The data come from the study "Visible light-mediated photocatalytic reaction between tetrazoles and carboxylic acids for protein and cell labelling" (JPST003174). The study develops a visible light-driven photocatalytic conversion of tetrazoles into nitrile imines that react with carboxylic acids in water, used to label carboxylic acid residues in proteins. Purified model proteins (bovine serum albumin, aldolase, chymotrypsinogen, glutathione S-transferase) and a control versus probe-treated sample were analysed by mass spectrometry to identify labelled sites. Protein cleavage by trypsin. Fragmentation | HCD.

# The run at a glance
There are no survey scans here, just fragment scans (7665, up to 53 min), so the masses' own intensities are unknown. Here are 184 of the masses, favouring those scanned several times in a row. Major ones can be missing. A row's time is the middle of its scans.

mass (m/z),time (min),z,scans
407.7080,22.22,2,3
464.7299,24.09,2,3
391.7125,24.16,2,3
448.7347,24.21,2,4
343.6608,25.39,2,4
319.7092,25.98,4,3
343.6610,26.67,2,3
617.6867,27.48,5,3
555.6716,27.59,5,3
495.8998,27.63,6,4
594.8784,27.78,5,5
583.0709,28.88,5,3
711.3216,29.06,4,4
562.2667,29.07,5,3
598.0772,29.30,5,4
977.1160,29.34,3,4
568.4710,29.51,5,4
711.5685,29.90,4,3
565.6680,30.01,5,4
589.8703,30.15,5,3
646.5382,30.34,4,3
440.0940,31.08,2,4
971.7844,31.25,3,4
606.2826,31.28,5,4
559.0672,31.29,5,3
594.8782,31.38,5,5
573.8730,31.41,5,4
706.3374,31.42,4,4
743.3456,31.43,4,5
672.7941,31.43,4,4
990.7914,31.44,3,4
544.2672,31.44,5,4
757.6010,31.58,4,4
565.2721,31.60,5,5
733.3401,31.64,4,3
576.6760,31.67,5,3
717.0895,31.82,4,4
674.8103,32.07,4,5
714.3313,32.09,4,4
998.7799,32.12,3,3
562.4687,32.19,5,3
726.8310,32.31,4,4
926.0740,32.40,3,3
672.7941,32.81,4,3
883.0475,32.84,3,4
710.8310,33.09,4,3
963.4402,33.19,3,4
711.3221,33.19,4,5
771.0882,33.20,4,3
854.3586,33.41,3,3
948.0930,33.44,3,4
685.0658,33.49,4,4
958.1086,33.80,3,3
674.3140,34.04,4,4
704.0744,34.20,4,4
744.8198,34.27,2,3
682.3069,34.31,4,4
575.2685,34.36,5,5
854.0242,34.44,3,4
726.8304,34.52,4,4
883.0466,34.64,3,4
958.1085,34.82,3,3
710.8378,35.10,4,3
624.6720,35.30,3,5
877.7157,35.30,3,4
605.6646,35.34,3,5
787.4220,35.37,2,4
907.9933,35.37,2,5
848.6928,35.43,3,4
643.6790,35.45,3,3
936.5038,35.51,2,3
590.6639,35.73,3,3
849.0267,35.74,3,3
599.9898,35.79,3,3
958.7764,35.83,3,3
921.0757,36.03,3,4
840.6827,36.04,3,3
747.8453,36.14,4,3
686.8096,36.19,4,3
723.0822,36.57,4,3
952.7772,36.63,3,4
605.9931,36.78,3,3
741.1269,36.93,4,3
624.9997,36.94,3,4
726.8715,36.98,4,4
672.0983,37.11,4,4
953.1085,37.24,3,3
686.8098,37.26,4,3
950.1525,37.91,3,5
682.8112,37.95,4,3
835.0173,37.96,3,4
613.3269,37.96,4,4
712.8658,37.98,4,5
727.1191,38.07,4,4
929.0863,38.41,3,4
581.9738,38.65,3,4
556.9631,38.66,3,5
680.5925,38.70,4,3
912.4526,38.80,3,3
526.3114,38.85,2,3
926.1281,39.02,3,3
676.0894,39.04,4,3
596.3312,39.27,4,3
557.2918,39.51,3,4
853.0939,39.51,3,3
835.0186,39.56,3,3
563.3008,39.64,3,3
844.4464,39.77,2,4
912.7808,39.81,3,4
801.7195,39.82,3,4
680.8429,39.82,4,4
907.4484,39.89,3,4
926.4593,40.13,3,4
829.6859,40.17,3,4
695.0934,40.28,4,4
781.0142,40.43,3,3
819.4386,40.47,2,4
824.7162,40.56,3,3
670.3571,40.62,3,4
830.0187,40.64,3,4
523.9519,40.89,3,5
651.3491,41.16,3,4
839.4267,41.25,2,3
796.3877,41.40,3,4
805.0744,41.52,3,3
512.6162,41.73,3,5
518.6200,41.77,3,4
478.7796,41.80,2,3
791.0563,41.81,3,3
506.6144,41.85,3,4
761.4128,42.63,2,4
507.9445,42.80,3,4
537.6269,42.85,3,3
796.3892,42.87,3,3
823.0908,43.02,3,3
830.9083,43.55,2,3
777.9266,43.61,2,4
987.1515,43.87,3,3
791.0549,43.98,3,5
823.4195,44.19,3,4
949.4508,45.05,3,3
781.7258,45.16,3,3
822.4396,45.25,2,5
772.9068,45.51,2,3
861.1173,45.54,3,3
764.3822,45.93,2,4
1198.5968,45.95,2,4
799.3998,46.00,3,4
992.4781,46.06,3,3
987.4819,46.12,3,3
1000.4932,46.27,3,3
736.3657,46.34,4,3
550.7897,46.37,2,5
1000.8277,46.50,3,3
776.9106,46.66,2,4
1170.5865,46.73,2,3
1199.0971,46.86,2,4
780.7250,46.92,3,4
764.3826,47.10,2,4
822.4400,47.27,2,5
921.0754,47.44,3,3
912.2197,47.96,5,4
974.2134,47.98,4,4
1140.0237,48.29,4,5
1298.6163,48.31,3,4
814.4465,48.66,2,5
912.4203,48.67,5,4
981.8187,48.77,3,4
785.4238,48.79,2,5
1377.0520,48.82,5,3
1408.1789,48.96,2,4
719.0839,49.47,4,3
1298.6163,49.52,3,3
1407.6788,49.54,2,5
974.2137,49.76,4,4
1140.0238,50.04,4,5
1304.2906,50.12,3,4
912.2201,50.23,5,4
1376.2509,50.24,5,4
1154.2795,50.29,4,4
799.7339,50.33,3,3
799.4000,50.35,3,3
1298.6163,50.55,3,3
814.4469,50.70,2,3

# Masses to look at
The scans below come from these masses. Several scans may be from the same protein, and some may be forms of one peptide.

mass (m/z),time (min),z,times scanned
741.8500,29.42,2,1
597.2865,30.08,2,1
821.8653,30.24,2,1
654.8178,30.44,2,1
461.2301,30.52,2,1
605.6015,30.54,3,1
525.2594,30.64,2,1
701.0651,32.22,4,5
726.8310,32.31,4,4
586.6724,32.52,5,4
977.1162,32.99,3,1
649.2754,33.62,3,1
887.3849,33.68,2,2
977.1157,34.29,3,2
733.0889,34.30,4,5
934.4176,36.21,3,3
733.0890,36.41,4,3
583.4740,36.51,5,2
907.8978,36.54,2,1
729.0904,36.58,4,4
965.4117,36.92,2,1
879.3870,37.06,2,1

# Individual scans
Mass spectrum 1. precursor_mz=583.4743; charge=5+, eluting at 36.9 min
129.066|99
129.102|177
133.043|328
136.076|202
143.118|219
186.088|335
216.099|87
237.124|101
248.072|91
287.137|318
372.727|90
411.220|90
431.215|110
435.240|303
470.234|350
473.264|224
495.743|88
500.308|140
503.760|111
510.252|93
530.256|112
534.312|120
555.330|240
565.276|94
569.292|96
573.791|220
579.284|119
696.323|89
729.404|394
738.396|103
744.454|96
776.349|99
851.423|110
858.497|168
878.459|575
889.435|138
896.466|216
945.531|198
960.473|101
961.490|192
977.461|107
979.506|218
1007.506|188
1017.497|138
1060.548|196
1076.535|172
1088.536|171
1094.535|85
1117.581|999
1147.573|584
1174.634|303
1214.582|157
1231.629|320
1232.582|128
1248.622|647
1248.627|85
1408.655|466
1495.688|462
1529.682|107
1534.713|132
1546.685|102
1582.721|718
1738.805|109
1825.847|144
Possible identities:
  IK[Carbamidomethyl]DAMIC[Carbamidomethyl]AGASGVSSC[Carbamidomethyl]MGDSGGPLVC[Carbamidomethyl]KK (confidence 30%)
  [Carbamidomethyl]-IKDAMIC[Carbamidomethyl]AGASGVSSC[Carbamidomethyl]MGDSGGPLVC[Carbamidomethyl]KK (confidence 20%)
  IKD[Carbamidomethyl]AMIC[Carbamidomethyl]AGASGVSSC[Carbamidomethyl]MGDSGGPLVC[Carbamidomethyl]KK (confidence 15%)
  something unlisted (confidence 35%)
Source protein: Chymotrypsinogen A (P00766, Bos taurus), if the peptide is right
Fragment assignments (top candidate):
1117.581  y11
1582.721  y15
1248.622  y12
1408.655  y13
1495.688  y14
729.404  b6
133.043  imm. C(cam)
287.137  int. AGAS
435.240  y3
473.264  y9++
945.531  y9
1060.548  y10
129.102  y1-H2O
1088.536  b10
858.497  y8
1214.582  b12-H2O
1825.847  y18
1017.497  b9
889.435  b7
1232.582  b12
534.312  y4
579.284  b11-H2O++
1738.805  y17
977.461  y20++
960.473  b8
129.066  int. AG
744.454  y6
248.072  int. SC[Carbamidomethyl]
372.727  y6++
696.323  y13-NH3++
216.099  int. GAS

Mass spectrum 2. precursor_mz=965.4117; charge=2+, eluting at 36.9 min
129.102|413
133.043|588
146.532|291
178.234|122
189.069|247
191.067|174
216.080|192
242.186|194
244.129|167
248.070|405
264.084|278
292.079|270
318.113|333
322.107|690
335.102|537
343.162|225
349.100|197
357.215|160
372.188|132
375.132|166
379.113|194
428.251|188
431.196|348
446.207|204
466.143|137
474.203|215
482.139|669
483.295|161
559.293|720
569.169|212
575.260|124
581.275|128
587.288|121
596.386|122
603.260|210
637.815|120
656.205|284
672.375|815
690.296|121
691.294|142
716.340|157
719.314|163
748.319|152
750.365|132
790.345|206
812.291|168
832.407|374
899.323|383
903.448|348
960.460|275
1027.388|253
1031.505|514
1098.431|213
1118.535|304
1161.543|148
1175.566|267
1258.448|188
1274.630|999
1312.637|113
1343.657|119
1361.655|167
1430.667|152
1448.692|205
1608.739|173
Possible identities:
  IKDAMIC[Carbamidomethyl]AGASGVSSC[Carbamidomethyl]MGD (confidence 99%)
Source protein: Chymotrypsinogen A (P00766, Bos taurus)
Fragment assignments:
1274.630  b13
672.375  b6
559.293  b5
322.107  y3
482.139  y4
133.043  imm. C(cam)
335.102  int. SSC[Carbamidomethyl]
1031.505  b10
248.070  int. SC[Carbamidomethyl]
899.323  y9
832.407  b7
903.448  b8
431.196  int. DAMI
318.113  int. DAM
1118.535  b11
656.205  y6
264.084  int. C[Carbamidomethyl]M-CO
960.460  b9
292.079  int. C[Carbamidomethyl]M
1175.566  b12
1027.388  y11
189.069  int. MG
1098.431  y12
569.169  y5
1448.692  b15
446.207  int. KDAM
349.100  int. C[Carbamidomethyl]MG
242.186  b2
379.113  int. SC[Carbamidomethyl]M
1258.448  y13
428.251  b4
191.067  y2
1608.739  b16
812.291  y8
1361.655  b14
244.129  int. KD
357.215  b3
716.340  b15-NH3++
1430.667  b15-H2O
466.143  int. SSC[Carbamidomethyl]M
637.815  b13++
1343.657  b14-H2O

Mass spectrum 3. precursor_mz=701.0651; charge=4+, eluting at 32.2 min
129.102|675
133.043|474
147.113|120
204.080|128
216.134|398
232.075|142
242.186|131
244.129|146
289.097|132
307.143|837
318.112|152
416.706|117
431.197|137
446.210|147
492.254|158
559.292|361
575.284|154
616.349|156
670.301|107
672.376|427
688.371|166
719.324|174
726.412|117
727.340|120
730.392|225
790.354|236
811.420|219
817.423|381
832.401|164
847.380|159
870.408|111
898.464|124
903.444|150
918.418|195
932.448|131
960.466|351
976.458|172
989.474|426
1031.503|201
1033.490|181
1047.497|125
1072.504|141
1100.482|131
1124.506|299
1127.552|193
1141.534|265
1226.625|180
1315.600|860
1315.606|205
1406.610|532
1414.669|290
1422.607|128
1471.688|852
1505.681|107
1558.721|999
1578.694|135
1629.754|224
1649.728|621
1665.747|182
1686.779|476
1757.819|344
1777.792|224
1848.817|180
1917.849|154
Possible identities: no reliable match

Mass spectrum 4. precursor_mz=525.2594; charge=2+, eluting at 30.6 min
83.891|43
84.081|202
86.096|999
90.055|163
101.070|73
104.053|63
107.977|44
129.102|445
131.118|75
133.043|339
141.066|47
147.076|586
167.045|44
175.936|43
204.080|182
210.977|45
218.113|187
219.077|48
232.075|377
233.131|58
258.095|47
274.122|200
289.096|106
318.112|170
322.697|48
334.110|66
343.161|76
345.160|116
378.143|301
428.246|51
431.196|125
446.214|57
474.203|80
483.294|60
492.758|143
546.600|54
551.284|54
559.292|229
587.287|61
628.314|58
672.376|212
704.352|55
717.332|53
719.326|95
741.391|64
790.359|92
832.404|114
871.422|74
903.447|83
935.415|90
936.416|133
Against scan 2, the neutral mass is about 880.30 Da lighter. Recurring here: that scan's b4, b5, b6, b7 and b8. Shifted by that mass: that scan's y13 to 378.143 (y4 here).
Possible identities:
  IKDAMIC[Carbamidomethyl]AGA (confidence 99%)
Source protein: Chymotrypsinogen A (P00766, Bos taurus)
Fragment assignments:
86.096  imm. L/I
147.076  y2
232.075  int. C[Carbamidomethyl]A
133.043  imm. C(cam)
378.143  y4
559.292  b5
672.376  b6
84.081  imm. K-NH3
274.122  int. IC[Carbamidomethyl]
218.113  y3
204.080  int. C[Carbamidomethyl]A-CO
318.112  int. DAM
90.055  y1
936.416  y9
431.196  int. DAMI
345.160  int. IC[Carbamidomethyl]A
832.404  b7
289.096  int. C[Carbamidomethyl]AG
903.447  b8
104.053  imm. M
428.246  b4

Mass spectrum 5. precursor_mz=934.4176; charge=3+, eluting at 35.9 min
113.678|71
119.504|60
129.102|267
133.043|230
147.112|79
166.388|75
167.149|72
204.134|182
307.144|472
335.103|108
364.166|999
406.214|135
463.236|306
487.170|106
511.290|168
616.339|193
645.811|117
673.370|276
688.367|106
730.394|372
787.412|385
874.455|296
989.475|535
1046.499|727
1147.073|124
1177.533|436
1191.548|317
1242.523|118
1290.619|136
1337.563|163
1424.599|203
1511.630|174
Possible identities: no peptide assigned

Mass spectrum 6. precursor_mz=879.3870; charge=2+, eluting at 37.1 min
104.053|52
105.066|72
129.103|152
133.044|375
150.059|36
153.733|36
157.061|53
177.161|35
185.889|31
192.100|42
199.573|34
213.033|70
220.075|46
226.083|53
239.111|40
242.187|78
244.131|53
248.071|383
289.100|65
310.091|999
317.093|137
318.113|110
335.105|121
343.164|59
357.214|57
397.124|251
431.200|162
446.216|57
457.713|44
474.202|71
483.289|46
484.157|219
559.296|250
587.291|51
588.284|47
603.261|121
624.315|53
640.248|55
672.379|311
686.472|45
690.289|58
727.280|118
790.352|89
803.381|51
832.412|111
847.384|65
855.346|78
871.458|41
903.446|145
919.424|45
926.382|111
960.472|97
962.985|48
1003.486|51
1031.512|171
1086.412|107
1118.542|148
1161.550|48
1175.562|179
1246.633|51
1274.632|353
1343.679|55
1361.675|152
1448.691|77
Relative to scan 2, the neutral mass is about 172.05 Da lighter. The peaks in common include scan 2's b8, b9, b10, b11, b12, b13, b14 and b15. Shifted by that mass: that scan's y3 to 150.059 (y1 here), y4 to 310.091 (y2 here), y5 to 397.124 (y3 here), y6 to 484.157 (y4 here), y8 to 640.248 (y6 here).
Possible identities:
  IKDAMIC[Carbamidomethyl]AGASGVSSC[Carbamidomethyl]M (confidence 99%)
Source protein: Chymotrypsinogen A (P00766, Bos taurus)
Fragment assignments:
310.091  y2
248.071  int. SC[Carbamidomethyl]
133.044  imm. C(cam)
1274.632  b13
672.379  b6
397.124  y3
559.296  b5
484.157  y4
1175.562  b12
1031.512  b10
431.200  int. DAMI
1361.675  b14
1118.542  b11
903.446  b8
317.093  int. SSC[Carbamidomethyl]-H2O
335.105  int. SSC[Carbamidomethyl]
727.280  y7
832.412  b7
926.382  y10
318.113  int. DAM
1086.412  y11
960.472  b9
855.346  y9
242.187  b2
1448.691  b15
289.100  int. C[Carbamidomethyl]AG
357.214  b3
640.248  y6
244.131  int. KD
104.053  imm. M
1246.633  a13
588.284  b12++
220.075  int. SC[Carbamidomethyl]-CO
150.059  y1

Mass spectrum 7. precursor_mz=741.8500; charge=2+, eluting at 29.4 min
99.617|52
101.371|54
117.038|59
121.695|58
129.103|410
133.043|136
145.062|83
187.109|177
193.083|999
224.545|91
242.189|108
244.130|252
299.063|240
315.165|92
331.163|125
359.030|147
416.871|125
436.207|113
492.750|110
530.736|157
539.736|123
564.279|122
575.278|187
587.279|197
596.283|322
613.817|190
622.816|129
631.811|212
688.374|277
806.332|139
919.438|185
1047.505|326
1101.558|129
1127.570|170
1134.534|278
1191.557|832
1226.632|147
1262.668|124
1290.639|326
Possible identities:
  IKDAM[Oxidation]IC[Carbamidomethyl]AGASGVSS (confidence 98%)
Source protein: Chymotrypsinogen A (P00766, Bos taurus)
Fragment assignments:
193.083  y2
1191.557  b12
1047.505  b10
1290.639  b13
596.283  b12++
1134.534  b11
688.374  b6
244.130  int. KD
587.279  b12-H2O++
919.438  b8
187.109  int. VS
1226.632  b13-CH4SO
133.043  imm. C(cam)
331.163  y4-H2O
436.207  y5
242.189  b2
145.062  int. SG

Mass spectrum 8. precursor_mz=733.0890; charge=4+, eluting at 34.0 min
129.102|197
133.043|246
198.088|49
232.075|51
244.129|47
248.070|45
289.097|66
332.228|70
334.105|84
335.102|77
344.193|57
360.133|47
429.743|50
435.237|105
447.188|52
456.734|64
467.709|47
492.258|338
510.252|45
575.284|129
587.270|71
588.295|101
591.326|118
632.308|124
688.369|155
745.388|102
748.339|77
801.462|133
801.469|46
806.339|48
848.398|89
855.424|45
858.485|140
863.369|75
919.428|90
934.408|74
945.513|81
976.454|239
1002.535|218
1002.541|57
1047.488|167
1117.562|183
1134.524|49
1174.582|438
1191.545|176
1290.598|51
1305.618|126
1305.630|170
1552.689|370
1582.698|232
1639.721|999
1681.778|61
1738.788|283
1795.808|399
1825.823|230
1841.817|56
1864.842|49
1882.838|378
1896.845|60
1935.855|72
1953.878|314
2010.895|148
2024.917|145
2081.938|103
Possible identities: no peptide assigned

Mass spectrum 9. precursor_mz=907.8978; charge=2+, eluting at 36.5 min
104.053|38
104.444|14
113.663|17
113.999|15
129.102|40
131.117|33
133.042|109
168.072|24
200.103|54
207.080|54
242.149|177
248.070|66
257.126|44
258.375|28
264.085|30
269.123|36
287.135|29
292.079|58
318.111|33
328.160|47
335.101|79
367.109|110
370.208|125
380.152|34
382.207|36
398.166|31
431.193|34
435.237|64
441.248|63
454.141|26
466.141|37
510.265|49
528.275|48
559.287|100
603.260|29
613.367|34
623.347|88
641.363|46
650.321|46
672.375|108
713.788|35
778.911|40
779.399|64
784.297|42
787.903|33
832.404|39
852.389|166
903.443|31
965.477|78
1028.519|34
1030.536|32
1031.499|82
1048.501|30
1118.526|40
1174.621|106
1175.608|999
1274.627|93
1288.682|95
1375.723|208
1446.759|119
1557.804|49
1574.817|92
Relative to scan 6, the neutral mass is about 57.02 Da heavier. Recurring here: that scan's b5, b6, b7, b8, b10, b11 and b13. Moved by the same mass: that scan's y1 to 207.080 (y2 here), y2 to 367.109 (y3 here), y3 to 454.141 (y4 here), y7 to 784.297 (y8 here).
Possible identities:
  IKDAMIC[Carbamidomethyl]AGASGVSSC[Carbamidomethyl]MG (confidence 99%)
Source protein: Chymotrypsinogen A (P00766, Bos taurus)
Fragment assignments:
367.109  y3
133.042  imm. C(cam)
672.375  b6
559.287  b5
1274.627  b13
1031.499  b10
207.080  y2
784.297  y8
1118.526  b11
832.404  b7
104.053  imm. M
903.443  b8
454.141  y4

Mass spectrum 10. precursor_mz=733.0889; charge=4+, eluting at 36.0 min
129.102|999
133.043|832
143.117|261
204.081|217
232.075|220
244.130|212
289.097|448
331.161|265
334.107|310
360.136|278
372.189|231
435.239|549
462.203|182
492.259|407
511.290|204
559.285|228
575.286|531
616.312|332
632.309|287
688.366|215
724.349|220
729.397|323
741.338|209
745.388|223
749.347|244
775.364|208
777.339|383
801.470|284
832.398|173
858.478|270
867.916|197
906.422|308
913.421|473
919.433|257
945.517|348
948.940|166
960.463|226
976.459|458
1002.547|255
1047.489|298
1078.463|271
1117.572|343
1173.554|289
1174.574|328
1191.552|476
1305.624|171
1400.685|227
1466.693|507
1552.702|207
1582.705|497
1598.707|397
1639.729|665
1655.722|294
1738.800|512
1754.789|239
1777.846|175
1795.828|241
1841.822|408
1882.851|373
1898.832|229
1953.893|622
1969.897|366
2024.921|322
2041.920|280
Possible identities:
  IKDAM[Oxidation]IC[Carbamidomethyl]AGASGVSSC[Carbamidomethyl]MGD[Carbamidomethyl]SGGPLVC[Carbamidomethyl]KK (confidence 40%)
  IKDAM[Oxidation]IC[Carbamidomethyl]AGASGVSSC[Carbamidomethyl]MGDSGGPLVC[Carbamidomethyl]K[Carbamidomethyl]K (confidence 25%)
  something unlisted (confidence 35%)
Source protein: Chymotrypsinogen A (P00766, Bos taurus), if the peptide is right
Fragment assignments (top candidate):
129.102  y1-H2O
133.043  imm. C(cam)
1639.729  y15
1953.893  y19
435.239  y3
575.286  b5
1738.800  y16
1191.552  b12
976.459  b9
289.097  int. C[Carbamidomethyl]AG
1882.851  y18
945.517  y9
1117.572  y10
1174.574  y11
334.107  int. DAM[Oxidation]
1047.489  b10
1173.554  b12-H2O
801.470  y7
360.136  int. C[Carbamidomethyl]AGA
858.478  y8
331.161  int. SGVS
919.433  b8
1795.828  y17
559.285  y10++
1400.685  b15-CH4SO
688.366  b6
244.130  int. SGV
1552.702  y14
511.290  b5-CH4SO
462.203  int. KDAM[Oxidation]
1305.624  y12

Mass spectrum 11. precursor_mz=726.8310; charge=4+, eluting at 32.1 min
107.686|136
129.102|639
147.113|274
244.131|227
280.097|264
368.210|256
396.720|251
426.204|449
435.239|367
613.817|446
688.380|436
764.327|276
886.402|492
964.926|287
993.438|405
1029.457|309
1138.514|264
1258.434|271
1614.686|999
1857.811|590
Possible identities:
  IKDAM[Oxidation]IC[Carbamidomethyl]AGASGVSSC[Carbamidomethyl]M[Dioxidation]GDSGGPLVC[Carbamidomethyl]KK (confidence 35%)
  something unlisted (confidence 65%)
Source protein: Chymotrypsinogen A (P00766, Bos taurus), if the peptide is right
Fragment assignments:
1614.686  y15
129.102  y1-H2O
1857.811  y18
993.438  y20++
435.239  y3
964.926  y19++
764.327  y14++
147.113  y1
244.131  int. KD

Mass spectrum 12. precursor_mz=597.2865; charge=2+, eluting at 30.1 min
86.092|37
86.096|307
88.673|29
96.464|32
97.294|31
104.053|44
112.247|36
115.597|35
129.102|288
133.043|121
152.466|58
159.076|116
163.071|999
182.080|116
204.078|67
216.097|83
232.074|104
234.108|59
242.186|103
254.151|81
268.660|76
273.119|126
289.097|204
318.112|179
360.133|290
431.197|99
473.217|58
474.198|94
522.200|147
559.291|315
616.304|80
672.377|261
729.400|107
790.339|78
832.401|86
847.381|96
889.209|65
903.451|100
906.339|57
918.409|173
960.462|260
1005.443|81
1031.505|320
Compared with scan 4, the neutral mass is about 144.05 Da heavier. Recurring here: scan 4's b5, b6, b7 and b8. Shifted by that mass: scan 4's y1 to 234.108 (y3 here), y4 to 522.200 (y6 here).
Possible identities:
  IKDAMIC[Carbamidomethyl]AGASG (confidence 99%)
Source protein: Chymotrypsinogen A (P00766, Bos taurus)
Fragment assignments:
163.071  y2
1031.505  b10
559.291  b5
86.096  imm. L/I
360.133  int. C[Carbamidomethyl]AGA
672.377  b6
960.462  b9
289.097  int. C[Carbamidomethyl]AG
318.112  int. DAM
522.200  y6
273.119  y4-H2O
133.043  imm. C(cam)
159.076  int. AS
232.074  int. C[Carbamidomethyl]A
242.186  b2
903.451  b8
431.197  int. DAMI
832.401  b7
216.097  y3-H2O
204.078  int. C[Carbamidomethyl]A-CO
234.108  y3
104.053  imm. M

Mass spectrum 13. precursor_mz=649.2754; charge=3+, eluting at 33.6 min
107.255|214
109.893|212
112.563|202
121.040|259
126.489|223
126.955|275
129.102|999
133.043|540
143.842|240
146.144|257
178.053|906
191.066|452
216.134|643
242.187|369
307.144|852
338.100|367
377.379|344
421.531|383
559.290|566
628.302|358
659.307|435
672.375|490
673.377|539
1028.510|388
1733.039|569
Against scan 2, this peptide measures about 16.00 Da heavier. Shared peaks include scan 2's b2, b5, b6 and y2. Shifted by that mass: scan 2's y3 to 338.100.
Possible identities:
  IKDAMIC[Carbamidomethyl]AGASGVSSC[Carbamidomethyl]M[Oxidation]GD (confidence 90%)
Source protein: Chymotrypsinogen A (P00766, Bos taurus)
Fragment assignments:
559.290  b5
133.043  imm. C(cam)
672.375  b6
191.066  y2
242.187  b2
338.100  y3

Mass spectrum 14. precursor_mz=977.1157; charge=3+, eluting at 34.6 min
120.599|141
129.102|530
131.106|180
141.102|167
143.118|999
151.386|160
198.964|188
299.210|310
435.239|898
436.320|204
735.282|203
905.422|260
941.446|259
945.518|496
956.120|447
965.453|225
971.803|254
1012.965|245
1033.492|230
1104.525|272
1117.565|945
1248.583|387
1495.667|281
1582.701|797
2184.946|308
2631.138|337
Possible identities:
  IK[Carbamidomethyl]DAM[Oxidation]IC[Carbamidomethyl]AGASGVSSC[Carbamidomethyl]MGDSGGPLVC[Carbamidomethyl]KK (confidence 25%)
  [Carbamidomethyl]-IKDAM[Oxidation]IC[Carbamidomethyl]AGASGVSSC[Carbamidomethyl]MGDSGGPLVC[Carbamidomethyl]KK (confidence 10%)
  something unlisted (confidence 65%)
Source protein: Chymotrypsinogen A (P00766, Bos taurus), if the peptide is right
Fragment assignments (top candidate):
1117.565  y11
435.239  y3
1582.701  y15
129.102  y1-H2O
945.518  y9
1248.583  b12
2631.138  y26
299.210  b2
2184.946  y22
1495.667  y14
1104.525  b10
905.422  b7
1012.965  y21++
1033.492  b9
141.102  b2-H2O++

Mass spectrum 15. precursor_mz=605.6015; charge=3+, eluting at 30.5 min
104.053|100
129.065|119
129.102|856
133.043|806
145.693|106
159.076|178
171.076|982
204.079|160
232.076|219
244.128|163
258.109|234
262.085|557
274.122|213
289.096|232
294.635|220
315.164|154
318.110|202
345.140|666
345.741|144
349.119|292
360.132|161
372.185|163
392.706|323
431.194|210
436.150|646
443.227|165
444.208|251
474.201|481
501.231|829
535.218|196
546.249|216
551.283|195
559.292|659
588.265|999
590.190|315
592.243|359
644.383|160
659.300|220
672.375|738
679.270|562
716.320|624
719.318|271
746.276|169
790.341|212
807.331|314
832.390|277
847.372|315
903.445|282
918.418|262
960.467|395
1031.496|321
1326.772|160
The same neutral mass as scan 9, at another charge, but 6 min earlier. Recurring here: that scan's b5, b6, b8 and b10.
Possible identities:
  IKDAMIC[Carbamidomethyl]AGASGVSSC[Carbamidomethyl]MG (confidence 90%)
Source protein: Chymotrypsinogen A (P00766, Bos taurus)
Fragment assignments:
133.043  imm. C(cam)
672.375  b6
559.292  b5
960.467  b9
1031.496  b10
903.445  b8
644.383  a6
104.053  imm. M

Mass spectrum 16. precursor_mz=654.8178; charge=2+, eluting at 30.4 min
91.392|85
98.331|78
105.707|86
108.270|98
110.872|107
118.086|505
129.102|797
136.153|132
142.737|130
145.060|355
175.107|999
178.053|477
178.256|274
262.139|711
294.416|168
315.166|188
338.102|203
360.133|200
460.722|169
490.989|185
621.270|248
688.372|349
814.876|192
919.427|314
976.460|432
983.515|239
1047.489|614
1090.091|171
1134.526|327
Against scan 7, the neutral mass is about 174.06 Da lighter. The peaks in common include scan 7's b6, b8, b10 and b11. Shifted by that mass: that scan's y5 to 262.139 (y3 here).
Possible identities:
  IKDAM[Oxidation]IC[Carbamidomethyl]AGASGV (confidence 98%)
Source protein: Chymotrypsinogen A (P00766, Bos taurus)
Fragment assignments:
175.107  y2
262.139  y3
1047.489  b10
118.086  y1
976.460  b9
145.060  int. SG
688.372  b6
1134.526  b11
919.427  b8
621.270  y7
360.133  int. C[Carbamidomethyl]AGA
315.166  y4-H2O

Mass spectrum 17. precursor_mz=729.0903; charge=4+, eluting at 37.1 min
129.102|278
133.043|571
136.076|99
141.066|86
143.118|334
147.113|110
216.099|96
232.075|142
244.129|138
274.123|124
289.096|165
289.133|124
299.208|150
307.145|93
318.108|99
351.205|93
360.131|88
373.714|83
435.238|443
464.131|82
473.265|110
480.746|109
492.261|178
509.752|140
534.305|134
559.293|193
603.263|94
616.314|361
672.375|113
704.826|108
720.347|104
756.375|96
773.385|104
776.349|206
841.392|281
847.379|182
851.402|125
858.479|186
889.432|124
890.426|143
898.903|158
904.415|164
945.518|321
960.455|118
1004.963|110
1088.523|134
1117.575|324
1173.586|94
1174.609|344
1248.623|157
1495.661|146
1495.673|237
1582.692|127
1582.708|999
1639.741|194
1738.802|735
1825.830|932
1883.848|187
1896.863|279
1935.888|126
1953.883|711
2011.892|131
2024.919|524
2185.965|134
Possible identities:
  IK[Carbamidomethyl]DAMIC[Carbamidomethyl]AGASGVSSC[Carbamidomethyl]MGDSGGPLVC[Carbamidomethyl]KK (confidence 60%)
  [Carbamidomethyl]-IKDAMIC[Carbamidomethyl]AGASGVSSC[Carbamidomethyl]MGDSGGPLVC[Carbamidomethyl]KK (confidence 10%)
  something unlisted (confidence 30%)
Source protein: Chymotrypsinogen A (P00766, Bos taurus), if the peptide is right
Fragment assignments (top candidate):
1582.708  y15
1825.830  y18
1738.802  y17
1953.883  y20
133.043  imm. C(cam)
2024.919  y21
435.238  y3
616.314  b5
1117.575  y11
945.518  y9
841.392  y16++
1896.863  y19
129.102  y1-H2O
1495.673  y14
559.293  y11++
858.479  y8
289.096  int. C[Carbamidomethyl]AG
904.415  y18-H2O++
898.903  b17++
1248.623  y12
299.208  b2
232.075  int. C[Carbamidomethyl]A
244.129  int. SGV
534.305  y4
1088.523  b10
1935.888  y20-H2O
274.123  int. IC[Carbamidomethyl]
289.133  int. C[Carbamidomethyl]K
889.432  b7
960.455  b8
473.265  y9++
147.113  y1
704.826  y13++
216.099  int. GAS
464.131  int. C[Carbamidomethyl]MGD

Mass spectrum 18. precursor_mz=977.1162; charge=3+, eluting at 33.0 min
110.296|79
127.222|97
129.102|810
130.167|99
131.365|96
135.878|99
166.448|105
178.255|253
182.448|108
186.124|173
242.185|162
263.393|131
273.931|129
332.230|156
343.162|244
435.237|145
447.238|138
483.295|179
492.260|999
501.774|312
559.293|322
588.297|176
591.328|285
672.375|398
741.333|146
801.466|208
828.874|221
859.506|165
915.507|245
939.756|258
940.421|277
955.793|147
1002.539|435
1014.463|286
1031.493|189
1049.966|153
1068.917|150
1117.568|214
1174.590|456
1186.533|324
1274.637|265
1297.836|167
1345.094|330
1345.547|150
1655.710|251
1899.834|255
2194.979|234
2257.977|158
Against scan 13, the neutral mass is about 983.52 Da heavier. Shared peaks include scan 13's b2, b5 and b6. Moved by the same mass: scan 13's y2 to 1174.590 (y11 here).
Possible identities:
  IKDAMIC[Carbamidomethyl]AGASGVSSC[Carbamidomethyl]M[Oxidation]GDSGGPLVC[Carbamidomethyl]K[Carbamidomethyl]K (confidence 75%)
  something unlisted (confidence 25%)
Source protein: Chymotrypsinogen A (P00766, Bos taurus), if the peptide is right
Fragment assignments:
492.260  y3
129.102  y1-H2O
1174.590  y11
1002.539  y9
672.375  b6
559.293  b5
501.774  y9++
1014.463  b10-NH3
591.328  y4
1274.637  b13
1655.710  y15
915.507  y8
1117.568  y10
801.466  y6
1031.493  b10
242.185  b2
2257.977  y22
332.230  y2
741.333  y13++

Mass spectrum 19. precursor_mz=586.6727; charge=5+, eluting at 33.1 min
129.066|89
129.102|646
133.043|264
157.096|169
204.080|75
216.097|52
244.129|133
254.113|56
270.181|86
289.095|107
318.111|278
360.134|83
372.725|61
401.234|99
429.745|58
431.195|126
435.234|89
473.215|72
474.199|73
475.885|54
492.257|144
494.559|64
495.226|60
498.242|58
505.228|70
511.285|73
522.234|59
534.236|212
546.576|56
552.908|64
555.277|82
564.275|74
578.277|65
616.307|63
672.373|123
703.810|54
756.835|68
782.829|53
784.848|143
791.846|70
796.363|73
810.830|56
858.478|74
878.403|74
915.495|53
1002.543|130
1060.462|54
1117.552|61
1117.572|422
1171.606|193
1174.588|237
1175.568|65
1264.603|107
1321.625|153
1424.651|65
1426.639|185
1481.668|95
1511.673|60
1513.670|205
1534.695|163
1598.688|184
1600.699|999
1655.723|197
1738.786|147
Possible identities:
  IKDAMIC[Carbamidomethyl]AGASGVSSC[Carbamidomethyl]M[Oxidation]GDSGGPLVC[Carbamidomethyl]K[Carbamidomethyl]K (confidence 35%)
  something unlisted (confidence 65%)
Source protein: Chymotrypsinogen A (P00766, Bos taurus), if the peptide is right
Fragment assignments:
129.102  y1-H2O
1117.572  y10
318.111  int. DAM
133.043  imm. C(cam)
1174.588  y11
1655.723  y15
1321.625  y12
492.257  y3
784.848  y14++
244.129  int. SGV
1002.543  y9
431.195  int. DAMI
672.373  b6
289.095  int. C[Carbamidomethyl]AG
401.234  y6++
1481.668  y13
360.134  int. C[Carbamidomethyl]AGA
858.478  y7
796.363  b16-NH3++
1175.568  b12
494.559  y13+++
429.745  y7++
915.495  y8
216.097  int. GAS

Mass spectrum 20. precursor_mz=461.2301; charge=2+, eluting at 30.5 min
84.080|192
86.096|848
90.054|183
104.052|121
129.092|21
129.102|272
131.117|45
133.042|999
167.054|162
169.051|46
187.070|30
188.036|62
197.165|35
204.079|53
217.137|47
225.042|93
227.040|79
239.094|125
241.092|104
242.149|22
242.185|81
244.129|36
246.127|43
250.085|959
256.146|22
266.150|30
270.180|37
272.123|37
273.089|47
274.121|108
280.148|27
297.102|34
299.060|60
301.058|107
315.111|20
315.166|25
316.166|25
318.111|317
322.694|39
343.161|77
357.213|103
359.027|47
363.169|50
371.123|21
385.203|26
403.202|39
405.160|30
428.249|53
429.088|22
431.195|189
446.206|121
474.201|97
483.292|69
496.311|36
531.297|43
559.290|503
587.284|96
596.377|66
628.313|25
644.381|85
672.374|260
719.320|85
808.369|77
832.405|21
Relative to scan 4, the neutral mass is about 128.06 Da lighter. Recurring here: scan 4's b4, b5, b6, b7 and y1. Moved by the same mass: that scan's y4 to 250.085 (y2 here), y9 to 808.369 (y7 here).
Possible identities:
  IKDAMIC[Carbamidomethyl]A (confidence 99%)
Source protein: Chymotrypsinogen A (P00766, Bos taurus)
Fragment assignments:
133.042  imm. C(cam)
250.085  y2
86.096  imm. L/I
559.290  b5
318.111  int. DAM
672.374  b6
84.080  imm. K-NH3
431.195  int. DAMI
90.054  y1
446.206  int. KDAM
104.052  imm. M
274.121  int. IC[Carbamidomethyl]
357.213  b3
644.381  a6
242.185  b2
808.369  y7
428.249  b4
363.169  y3
246.127  int. IC[Carbamidomethyl]-CO
531.297  a5
244.129  int. KD
405.160  int. MIC[Carbamidomethyl]
187.070  int. DA
280.148  b5++
316.166  int. AMI
315.166  int. KDA
832.405  b7

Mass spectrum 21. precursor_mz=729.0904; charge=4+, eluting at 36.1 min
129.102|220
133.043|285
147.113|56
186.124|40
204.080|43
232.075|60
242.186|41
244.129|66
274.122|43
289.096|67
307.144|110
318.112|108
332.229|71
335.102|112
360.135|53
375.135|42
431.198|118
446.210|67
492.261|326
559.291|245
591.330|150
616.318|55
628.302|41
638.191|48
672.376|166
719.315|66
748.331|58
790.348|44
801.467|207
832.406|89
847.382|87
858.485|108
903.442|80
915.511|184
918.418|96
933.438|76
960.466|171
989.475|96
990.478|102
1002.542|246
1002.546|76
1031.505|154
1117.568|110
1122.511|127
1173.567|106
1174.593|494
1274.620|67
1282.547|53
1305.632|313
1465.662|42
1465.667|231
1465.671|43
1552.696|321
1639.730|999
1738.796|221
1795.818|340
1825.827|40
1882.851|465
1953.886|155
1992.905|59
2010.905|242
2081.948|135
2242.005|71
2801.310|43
Relative to scan 2, the neutral mass is about 983.52 Da heavier. Recurring here: scan 2's b2, b5, b6, b7, b8, b9, b10 and b13. Shifted by that mass: scan 2's y2 to 1174.593 (y11 here), y3 to 1305.632 (y12 here), y4 to 1465.662 (y13 here), y5 to 1552.696 (y14 here), y6 to 1639.730 (y15 here).
Possible identities:
  IKDAMIC[Carbamidomethyl]AGASGVSSC[Carbamidomethyl]MGDSGGPLVC[Carbamidomethyl]K[Carbamidomethyl]K (confidence 90%)
Source protein: Chymotrypsinogen A (P00766, Bos taurus)
Fragment assignments:
1639.730  y15
1174.593  y11
1882.851  y18
1795.818  y17
492.261  y3
1552.696  y14
1305.632  y12
133.043  imm. C(cam)
1002.542  y9
559.291  b5
2010.905  y20
1738.796  y16
129.102  y1-H2O
801.467  y6
915.511  y8
960.466  b9
672.376  b6
1953.886  y19
1031.505  b10
591.330  y4
2081.948  y21
431.198  int. DAMI
335.102  int. SSC[Carbamidomethyl]
1117.568  y10
318.112  int. DAM
858.485  y7
832.406  b7
903.442  b8
332.229  y2
446.210  int. KDAM
1274.620  b13
289.096  int. C[Carbamidomethyl]AG
244.129  int. KD
232.075  int. C[Carbamidomethyl]A
1992.905  y20-H2O
147.113  y1
360.135  int. C[Carbamidomethyl]AGA
274.122  int. IC[Carbamidomethyl]
204.080  int. C[Carbamidomethyl]A-CO
1465.662  y13
242.186  b2

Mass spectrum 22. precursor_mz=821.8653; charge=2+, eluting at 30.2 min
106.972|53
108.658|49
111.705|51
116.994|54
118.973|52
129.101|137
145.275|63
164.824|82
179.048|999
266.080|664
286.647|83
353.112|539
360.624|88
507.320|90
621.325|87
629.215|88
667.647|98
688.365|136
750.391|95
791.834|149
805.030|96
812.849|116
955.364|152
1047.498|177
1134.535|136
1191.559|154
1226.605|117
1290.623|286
Relative to scan 7, the neutral mass is about 160.03 Da heavier. Recurring here: that scan's b6, b10, b11, b12 and b13. Shifted by that mass: scan 7's y2 to 353.112 (y3 here).
Possible identities:
  IKDAM[Oxidation]IC[Carbamidomethyl]AGASGVSSC[Carbamidomethyl] (confidence 90%)
Source protein: Chymotrypsinogen A (P00766, Bos taurus)
Fragment assignments:
179.048  y1
266.080  y2
353.112  y3
1290.623  b13
1047.498  b10
1191.559  b12
955.364  y10
688.365  b6
1134.535  b11
812.849  prec-H2O++

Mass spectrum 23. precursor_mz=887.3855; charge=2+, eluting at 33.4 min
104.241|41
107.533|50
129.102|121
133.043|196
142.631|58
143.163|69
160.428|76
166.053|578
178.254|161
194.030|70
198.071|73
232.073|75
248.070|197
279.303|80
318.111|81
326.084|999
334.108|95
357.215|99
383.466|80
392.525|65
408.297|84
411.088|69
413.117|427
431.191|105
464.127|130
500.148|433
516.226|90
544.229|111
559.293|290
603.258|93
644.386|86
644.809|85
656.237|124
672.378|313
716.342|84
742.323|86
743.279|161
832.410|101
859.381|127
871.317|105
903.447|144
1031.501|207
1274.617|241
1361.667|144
Relative to scan 6, this peptide measures about 16.00 Da heavier. The peaks in common include that scan's b3, b5, b6, b7, b8, b10, b13 and b14. Moved by the same mass: that scan's y1 to 166.053, y2 to 326.084, y3 to 413.117, y4 to 500.148, y6 to 656.237.
Possible identities:
  IKDAMIC[Carbamidomethyl]AGASGVSSC[Carbamidomethyl]M[Oxidation] (confidence 99%)
Source protein: Chymotrypsinogen A (P00766, Bos taurus)
Fragment assignments:
326.084  y2
166.053  y1
500.148  y4
413.117  y3
672.378  b6
559.293  b5
1274.617  b13
1031.501  b10
248.070  int. SC[Carbamidomethyl]
133.043  imm. C(cam)
743.279  y7
1361.667  b14
903.447  b8
656.237  y6
871.317  y9
832.410  b7
357.215  b3
644.386  a6
716.342  b15-NH3++
318.111  int. DAM

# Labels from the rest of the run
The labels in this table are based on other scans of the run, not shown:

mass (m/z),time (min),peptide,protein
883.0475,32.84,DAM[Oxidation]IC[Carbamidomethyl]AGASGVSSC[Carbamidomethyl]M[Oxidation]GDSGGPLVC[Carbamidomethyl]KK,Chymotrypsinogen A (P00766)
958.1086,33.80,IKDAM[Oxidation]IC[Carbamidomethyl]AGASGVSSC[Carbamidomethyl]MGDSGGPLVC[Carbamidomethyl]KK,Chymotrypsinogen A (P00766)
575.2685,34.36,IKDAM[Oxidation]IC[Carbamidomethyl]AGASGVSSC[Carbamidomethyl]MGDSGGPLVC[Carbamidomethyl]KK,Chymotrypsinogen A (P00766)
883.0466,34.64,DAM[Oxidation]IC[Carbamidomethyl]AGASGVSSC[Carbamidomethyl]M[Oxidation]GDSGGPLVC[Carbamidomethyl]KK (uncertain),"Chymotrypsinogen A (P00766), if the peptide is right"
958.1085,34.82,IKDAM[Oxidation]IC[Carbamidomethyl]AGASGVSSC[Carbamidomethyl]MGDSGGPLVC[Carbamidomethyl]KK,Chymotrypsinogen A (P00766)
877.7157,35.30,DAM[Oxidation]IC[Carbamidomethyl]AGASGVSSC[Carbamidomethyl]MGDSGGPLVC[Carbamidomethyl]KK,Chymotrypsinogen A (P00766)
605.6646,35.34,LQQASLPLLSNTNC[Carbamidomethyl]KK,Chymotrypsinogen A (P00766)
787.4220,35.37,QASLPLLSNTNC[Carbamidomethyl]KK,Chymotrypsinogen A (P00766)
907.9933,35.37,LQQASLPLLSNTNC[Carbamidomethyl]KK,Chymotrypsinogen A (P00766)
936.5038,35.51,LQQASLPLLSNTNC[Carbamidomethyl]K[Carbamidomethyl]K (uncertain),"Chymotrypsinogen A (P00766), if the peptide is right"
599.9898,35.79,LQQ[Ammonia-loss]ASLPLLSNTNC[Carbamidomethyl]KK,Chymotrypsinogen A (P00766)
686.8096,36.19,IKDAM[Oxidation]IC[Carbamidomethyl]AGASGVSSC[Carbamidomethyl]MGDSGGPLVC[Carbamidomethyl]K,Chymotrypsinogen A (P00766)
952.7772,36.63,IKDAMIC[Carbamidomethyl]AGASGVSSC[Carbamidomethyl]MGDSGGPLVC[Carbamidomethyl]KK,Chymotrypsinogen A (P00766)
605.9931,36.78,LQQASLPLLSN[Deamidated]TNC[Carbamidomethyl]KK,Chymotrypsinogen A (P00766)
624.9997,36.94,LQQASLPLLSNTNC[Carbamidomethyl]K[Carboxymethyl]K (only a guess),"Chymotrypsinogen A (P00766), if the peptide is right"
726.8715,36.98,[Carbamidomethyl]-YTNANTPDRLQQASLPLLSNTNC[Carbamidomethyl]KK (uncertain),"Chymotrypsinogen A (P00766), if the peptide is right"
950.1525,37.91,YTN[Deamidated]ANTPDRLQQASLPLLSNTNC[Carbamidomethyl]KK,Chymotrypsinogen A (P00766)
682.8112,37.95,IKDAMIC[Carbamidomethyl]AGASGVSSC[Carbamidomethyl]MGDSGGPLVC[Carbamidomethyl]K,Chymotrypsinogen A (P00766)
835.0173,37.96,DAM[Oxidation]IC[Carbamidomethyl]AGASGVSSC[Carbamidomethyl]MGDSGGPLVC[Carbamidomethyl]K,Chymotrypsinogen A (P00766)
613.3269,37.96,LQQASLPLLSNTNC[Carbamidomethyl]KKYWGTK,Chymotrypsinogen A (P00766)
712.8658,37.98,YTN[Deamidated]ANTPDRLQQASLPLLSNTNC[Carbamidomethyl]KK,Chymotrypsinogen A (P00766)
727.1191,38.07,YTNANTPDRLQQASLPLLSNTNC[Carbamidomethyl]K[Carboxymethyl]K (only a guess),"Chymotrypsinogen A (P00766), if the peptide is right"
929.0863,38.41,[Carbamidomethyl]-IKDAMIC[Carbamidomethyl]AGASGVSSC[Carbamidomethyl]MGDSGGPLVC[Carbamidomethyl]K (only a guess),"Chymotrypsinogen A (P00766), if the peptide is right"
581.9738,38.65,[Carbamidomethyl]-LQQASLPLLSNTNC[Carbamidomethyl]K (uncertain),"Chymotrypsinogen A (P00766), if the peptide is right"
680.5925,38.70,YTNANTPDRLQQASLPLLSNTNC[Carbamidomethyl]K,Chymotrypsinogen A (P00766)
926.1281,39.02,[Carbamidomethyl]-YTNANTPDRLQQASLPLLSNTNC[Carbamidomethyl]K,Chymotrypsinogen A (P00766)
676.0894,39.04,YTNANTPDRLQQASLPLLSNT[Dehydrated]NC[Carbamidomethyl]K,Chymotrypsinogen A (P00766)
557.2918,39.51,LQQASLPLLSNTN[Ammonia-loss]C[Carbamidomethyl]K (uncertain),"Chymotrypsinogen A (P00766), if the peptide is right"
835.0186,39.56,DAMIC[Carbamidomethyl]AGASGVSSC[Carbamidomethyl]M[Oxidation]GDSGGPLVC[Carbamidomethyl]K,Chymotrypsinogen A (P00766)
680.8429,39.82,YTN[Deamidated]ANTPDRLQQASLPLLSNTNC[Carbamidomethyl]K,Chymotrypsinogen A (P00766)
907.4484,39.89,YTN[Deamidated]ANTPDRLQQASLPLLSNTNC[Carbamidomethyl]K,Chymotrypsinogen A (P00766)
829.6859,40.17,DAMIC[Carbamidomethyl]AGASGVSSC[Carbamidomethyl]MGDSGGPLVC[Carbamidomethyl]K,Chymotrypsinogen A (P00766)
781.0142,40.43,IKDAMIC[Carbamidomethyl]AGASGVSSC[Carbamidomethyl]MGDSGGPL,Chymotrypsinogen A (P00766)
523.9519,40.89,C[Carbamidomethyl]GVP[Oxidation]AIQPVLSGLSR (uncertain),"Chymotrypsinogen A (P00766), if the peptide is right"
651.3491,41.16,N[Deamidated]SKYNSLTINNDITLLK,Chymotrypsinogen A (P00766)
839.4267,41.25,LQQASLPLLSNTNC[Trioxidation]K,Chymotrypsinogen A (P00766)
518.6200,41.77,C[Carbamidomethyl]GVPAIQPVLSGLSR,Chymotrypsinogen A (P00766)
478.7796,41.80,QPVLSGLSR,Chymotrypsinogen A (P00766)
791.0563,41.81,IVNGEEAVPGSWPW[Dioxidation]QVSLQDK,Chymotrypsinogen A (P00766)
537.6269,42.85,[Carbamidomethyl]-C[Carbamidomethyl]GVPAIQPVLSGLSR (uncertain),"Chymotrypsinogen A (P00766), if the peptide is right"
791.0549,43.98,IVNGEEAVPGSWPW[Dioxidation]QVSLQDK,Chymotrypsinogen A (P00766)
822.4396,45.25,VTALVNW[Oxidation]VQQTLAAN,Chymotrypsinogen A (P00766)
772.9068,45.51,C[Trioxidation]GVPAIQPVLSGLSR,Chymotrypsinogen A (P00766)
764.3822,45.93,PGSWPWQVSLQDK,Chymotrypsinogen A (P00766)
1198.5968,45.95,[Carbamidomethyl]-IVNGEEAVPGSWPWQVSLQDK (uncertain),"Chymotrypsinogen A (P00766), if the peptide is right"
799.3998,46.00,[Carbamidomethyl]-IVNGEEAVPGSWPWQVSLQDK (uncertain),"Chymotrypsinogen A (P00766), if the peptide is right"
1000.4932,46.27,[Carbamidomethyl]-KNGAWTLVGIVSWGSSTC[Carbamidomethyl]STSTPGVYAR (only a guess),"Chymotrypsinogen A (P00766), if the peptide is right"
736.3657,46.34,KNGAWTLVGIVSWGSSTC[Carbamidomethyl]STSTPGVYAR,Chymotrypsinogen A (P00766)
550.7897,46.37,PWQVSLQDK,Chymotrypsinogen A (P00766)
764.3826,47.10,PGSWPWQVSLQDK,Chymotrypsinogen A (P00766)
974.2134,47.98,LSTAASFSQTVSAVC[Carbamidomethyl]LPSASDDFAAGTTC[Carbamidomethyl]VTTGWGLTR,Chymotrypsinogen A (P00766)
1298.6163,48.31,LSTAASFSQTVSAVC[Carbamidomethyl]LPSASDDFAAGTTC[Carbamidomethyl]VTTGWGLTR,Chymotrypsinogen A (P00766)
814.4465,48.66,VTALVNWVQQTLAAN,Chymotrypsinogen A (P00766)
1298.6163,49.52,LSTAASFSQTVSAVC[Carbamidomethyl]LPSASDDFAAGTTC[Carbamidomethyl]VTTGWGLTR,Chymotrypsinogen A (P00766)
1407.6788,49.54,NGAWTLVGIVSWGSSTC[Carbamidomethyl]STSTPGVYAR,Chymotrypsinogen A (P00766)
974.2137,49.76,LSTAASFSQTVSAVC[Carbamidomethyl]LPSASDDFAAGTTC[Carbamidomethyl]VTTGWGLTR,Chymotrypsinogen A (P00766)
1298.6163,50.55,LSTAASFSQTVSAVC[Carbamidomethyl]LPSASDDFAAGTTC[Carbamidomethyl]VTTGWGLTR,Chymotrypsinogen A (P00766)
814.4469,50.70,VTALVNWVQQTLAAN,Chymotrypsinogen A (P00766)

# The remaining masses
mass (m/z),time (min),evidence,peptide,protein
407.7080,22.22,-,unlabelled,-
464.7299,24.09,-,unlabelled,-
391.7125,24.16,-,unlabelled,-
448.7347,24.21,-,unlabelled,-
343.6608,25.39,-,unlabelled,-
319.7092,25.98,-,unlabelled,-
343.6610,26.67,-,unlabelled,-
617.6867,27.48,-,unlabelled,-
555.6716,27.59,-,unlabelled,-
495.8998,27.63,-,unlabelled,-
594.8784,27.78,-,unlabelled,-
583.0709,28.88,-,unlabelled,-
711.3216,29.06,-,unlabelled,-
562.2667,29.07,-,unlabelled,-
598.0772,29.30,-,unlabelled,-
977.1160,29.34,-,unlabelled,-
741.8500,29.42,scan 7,IKDAM[Oxidation]IC[Carbamidomethyl]AGASGVSS,Chymotrypsinogen A (P00766)
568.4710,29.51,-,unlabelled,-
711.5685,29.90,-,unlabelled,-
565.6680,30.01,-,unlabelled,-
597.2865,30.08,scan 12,IKDAMIC[Carbamidomethyl]AGASG,Chymotrypsinogen A (P00766)
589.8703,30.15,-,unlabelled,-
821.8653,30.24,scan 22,IKDAM[Oxidation]IC[Carbamidomethyl]AGASGVSSC[Carbamidomethyl],Chymotrypsinogen A (P00766)
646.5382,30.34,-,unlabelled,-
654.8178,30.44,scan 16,IKDAM[Oxidation]IC[Carbamidomethyl]AGASGV,Chymotrypsinogen A (P00766)
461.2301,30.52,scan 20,IKDAMIC[Carbamidomethyl]A,Chymotrypsinogen A (P00766)
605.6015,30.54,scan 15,IKDAMIC[Carbamidomethyl]AGASGVSSC[Carbamidomethyl]MG,Chymotrypsinogen A (P00766)
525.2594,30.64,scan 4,IKDAMIC[Carbamidomethyl]AGA,Chymotrypsinogen A (P00766)
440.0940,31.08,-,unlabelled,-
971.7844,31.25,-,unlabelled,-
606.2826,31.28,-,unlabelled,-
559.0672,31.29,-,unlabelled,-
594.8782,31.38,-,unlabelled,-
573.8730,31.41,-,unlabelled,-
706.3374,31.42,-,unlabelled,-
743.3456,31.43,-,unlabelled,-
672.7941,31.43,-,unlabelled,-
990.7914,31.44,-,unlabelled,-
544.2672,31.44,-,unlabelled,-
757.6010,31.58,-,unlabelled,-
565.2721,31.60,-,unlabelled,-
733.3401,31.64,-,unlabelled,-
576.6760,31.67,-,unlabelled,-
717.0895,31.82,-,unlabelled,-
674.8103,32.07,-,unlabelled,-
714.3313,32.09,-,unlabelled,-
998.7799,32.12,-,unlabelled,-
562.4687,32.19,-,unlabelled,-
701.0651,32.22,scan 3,unlabelled,-
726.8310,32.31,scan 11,IKDAM[Oxidation]IC[Carbamidomethyl]AGASGVSSC[Carbamidomethyl]M[Dioxidation]GDSGGPLVC[Carbamidomethyl]KK (only a guess),"Chymotrypsinogen A (P00766), if the peptide is right"
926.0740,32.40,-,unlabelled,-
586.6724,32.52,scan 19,IKDAMIC[Carbamidomethyl]AGASGVSSC[Carbamidomethyl]M[Oxidation]GDSGGPLVC[Carbamidomethyl]K[Carbamidomethyl]K (only a guess),"Chymotrypsinogen A (P00766), if the peptide is right"
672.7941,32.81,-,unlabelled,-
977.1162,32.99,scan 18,IKDAMIC[Carbamidomethyl]AGASGVSSC[Carbamidomethyl]M[Oxidation]GDSGGPLVC[Carbamidomethyl]K[Carbamidomethyl]K (uncertain),"Chymotrypsinogen A (P00766), if the peptide is right"
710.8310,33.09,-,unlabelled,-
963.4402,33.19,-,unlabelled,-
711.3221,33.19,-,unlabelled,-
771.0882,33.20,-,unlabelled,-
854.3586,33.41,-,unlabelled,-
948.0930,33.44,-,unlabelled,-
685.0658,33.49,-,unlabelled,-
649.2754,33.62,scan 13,IKDAMIC[Carbamidomethyl]AGASGVSSC[Carbamidomethyl]M[Oxidation]GD,Chymotrypsinogen A (P00766)
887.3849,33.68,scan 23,IKDAMIC[Carbamidomethyl]AGASGVSSC[Carbamidomethyl]M[Oxidation],Chymotrypsinogen A (P00766)
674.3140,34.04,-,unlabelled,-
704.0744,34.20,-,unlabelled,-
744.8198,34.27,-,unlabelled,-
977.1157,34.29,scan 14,IK[Carbamidomethyl]DAM[Oxidation]IC[Carbamidomethyl]AGASGVSSC[Carbamidomethyl]MGDSGGPLVC[Carbamidomethyl]KK (only a guess),"Chymotrypsinogen A (P00766), if the peptide is right"
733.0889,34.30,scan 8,unlabelled,-
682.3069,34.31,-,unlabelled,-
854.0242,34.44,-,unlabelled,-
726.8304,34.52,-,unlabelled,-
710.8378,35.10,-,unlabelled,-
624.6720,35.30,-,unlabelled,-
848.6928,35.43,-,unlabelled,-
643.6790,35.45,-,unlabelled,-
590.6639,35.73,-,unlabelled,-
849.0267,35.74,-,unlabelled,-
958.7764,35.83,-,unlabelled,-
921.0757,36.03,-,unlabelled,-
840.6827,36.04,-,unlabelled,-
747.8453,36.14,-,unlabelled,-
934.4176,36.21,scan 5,unlabelled,-
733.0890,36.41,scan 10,IKDAM[Oxidation]IC[Carbamidomethyl]AGASGVSSC[Carbamidomethyl]MGD[Carbamidomethyl]SGGPLVC[Carbamidomethyl]KK (only a guess),"Chymotrypsinogen A (P00766), if the peptide is right"
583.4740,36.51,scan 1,IK[Carbamidomethyl]DAMIC[Carbamidomethyl]AGASGVSSC[Carbamidomethyl]MGDSGGPLVC[Carbamidomethyl]KK (only a guess),"Chymotrypsinogen A (P00766), if the peptide is right"
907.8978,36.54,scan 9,IKDAMIC[Carbamidomethyl]AGASGVSSC[Carbamidomethyl]MG,Chymotrypsinogen A (P00766)
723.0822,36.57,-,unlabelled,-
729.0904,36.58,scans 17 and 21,IKDAMIC[Carbamidomethyl]AGASGVSSC[Carbamidomethyl]MGDSGGPLVC[Carbamidomethyl]K[Carbamidomethyl]K,Chymotrypsinogen A (P00766)
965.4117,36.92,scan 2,IKDAMIC[Carbamidomethyl]AGASGVSSC[Carbamidomethyl]MGD,Chymotrypsinogen A (P00766)
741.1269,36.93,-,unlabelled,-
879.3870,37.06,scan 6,IKDAMIC[Carbamidomethyl]AGASGVSSC[Carbamidomethyl]M,Chymotrypsinogen A (P00766)
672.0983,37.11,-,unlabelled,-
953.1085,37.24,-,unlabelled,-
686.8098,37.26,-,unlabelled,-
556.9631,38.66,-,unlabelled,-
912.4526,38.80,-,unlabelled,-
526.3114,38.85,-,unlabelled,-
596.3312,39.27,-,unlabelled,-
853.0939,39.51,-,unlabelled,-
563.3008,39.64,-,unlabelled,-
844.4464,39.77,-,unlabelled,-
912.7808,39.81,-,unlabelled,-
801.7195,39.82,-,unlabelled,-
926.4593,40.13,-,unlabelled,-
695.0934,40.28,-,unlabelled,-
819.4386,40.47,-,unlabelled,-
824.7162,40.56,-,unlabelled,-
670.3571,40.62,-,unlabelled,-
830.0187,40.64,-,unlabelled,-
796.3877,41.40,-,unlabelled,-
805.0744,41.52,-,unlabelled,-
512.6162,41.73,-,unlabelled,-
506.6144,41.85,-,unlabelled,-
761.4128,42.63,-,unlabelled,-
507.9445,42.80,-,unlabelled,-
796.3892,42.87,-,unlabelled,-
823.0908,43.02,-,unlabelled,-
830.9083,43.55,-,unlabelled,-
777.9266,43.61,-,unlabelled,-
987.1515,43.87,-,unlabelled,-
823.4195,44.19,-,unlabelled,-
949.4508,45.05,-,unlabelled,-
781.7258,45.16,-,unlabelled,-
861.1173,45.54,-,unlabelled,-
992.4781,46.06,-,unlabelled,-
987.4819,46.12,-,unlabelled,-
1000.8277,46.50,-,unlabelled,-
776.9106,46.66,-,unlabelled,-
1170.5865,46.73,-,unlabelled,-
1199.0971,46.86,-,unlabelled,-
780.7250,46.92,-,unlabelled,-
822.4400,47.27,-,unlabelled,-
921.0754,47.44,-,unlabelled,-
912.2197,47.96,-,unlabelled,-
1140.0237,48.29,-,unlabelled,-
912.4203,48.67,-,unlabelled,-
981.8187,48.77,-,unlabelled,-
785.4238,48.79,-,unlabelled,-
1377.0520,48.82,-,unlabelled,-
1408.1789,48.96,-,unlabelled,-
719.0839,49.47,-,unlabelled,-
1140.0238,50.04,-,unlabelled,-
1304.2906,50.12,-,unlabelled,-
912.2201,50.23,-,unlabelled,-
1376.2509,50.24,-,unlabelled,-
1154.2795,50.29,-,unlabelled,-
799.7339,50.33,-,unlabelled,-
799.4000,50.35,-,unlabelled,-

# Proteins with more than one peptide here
- Scans 2, 4, 6, 7, 9, 12, 13, 15, 16, 20, 21, 22 and 23: 10 peptides of Chymotrypsinogen A (P00766, Bos taurus). These scans cover residues 176-203 of its 245 residues. Scans 1, 10, 11, 14, 17, 18 and 19 may belong here too.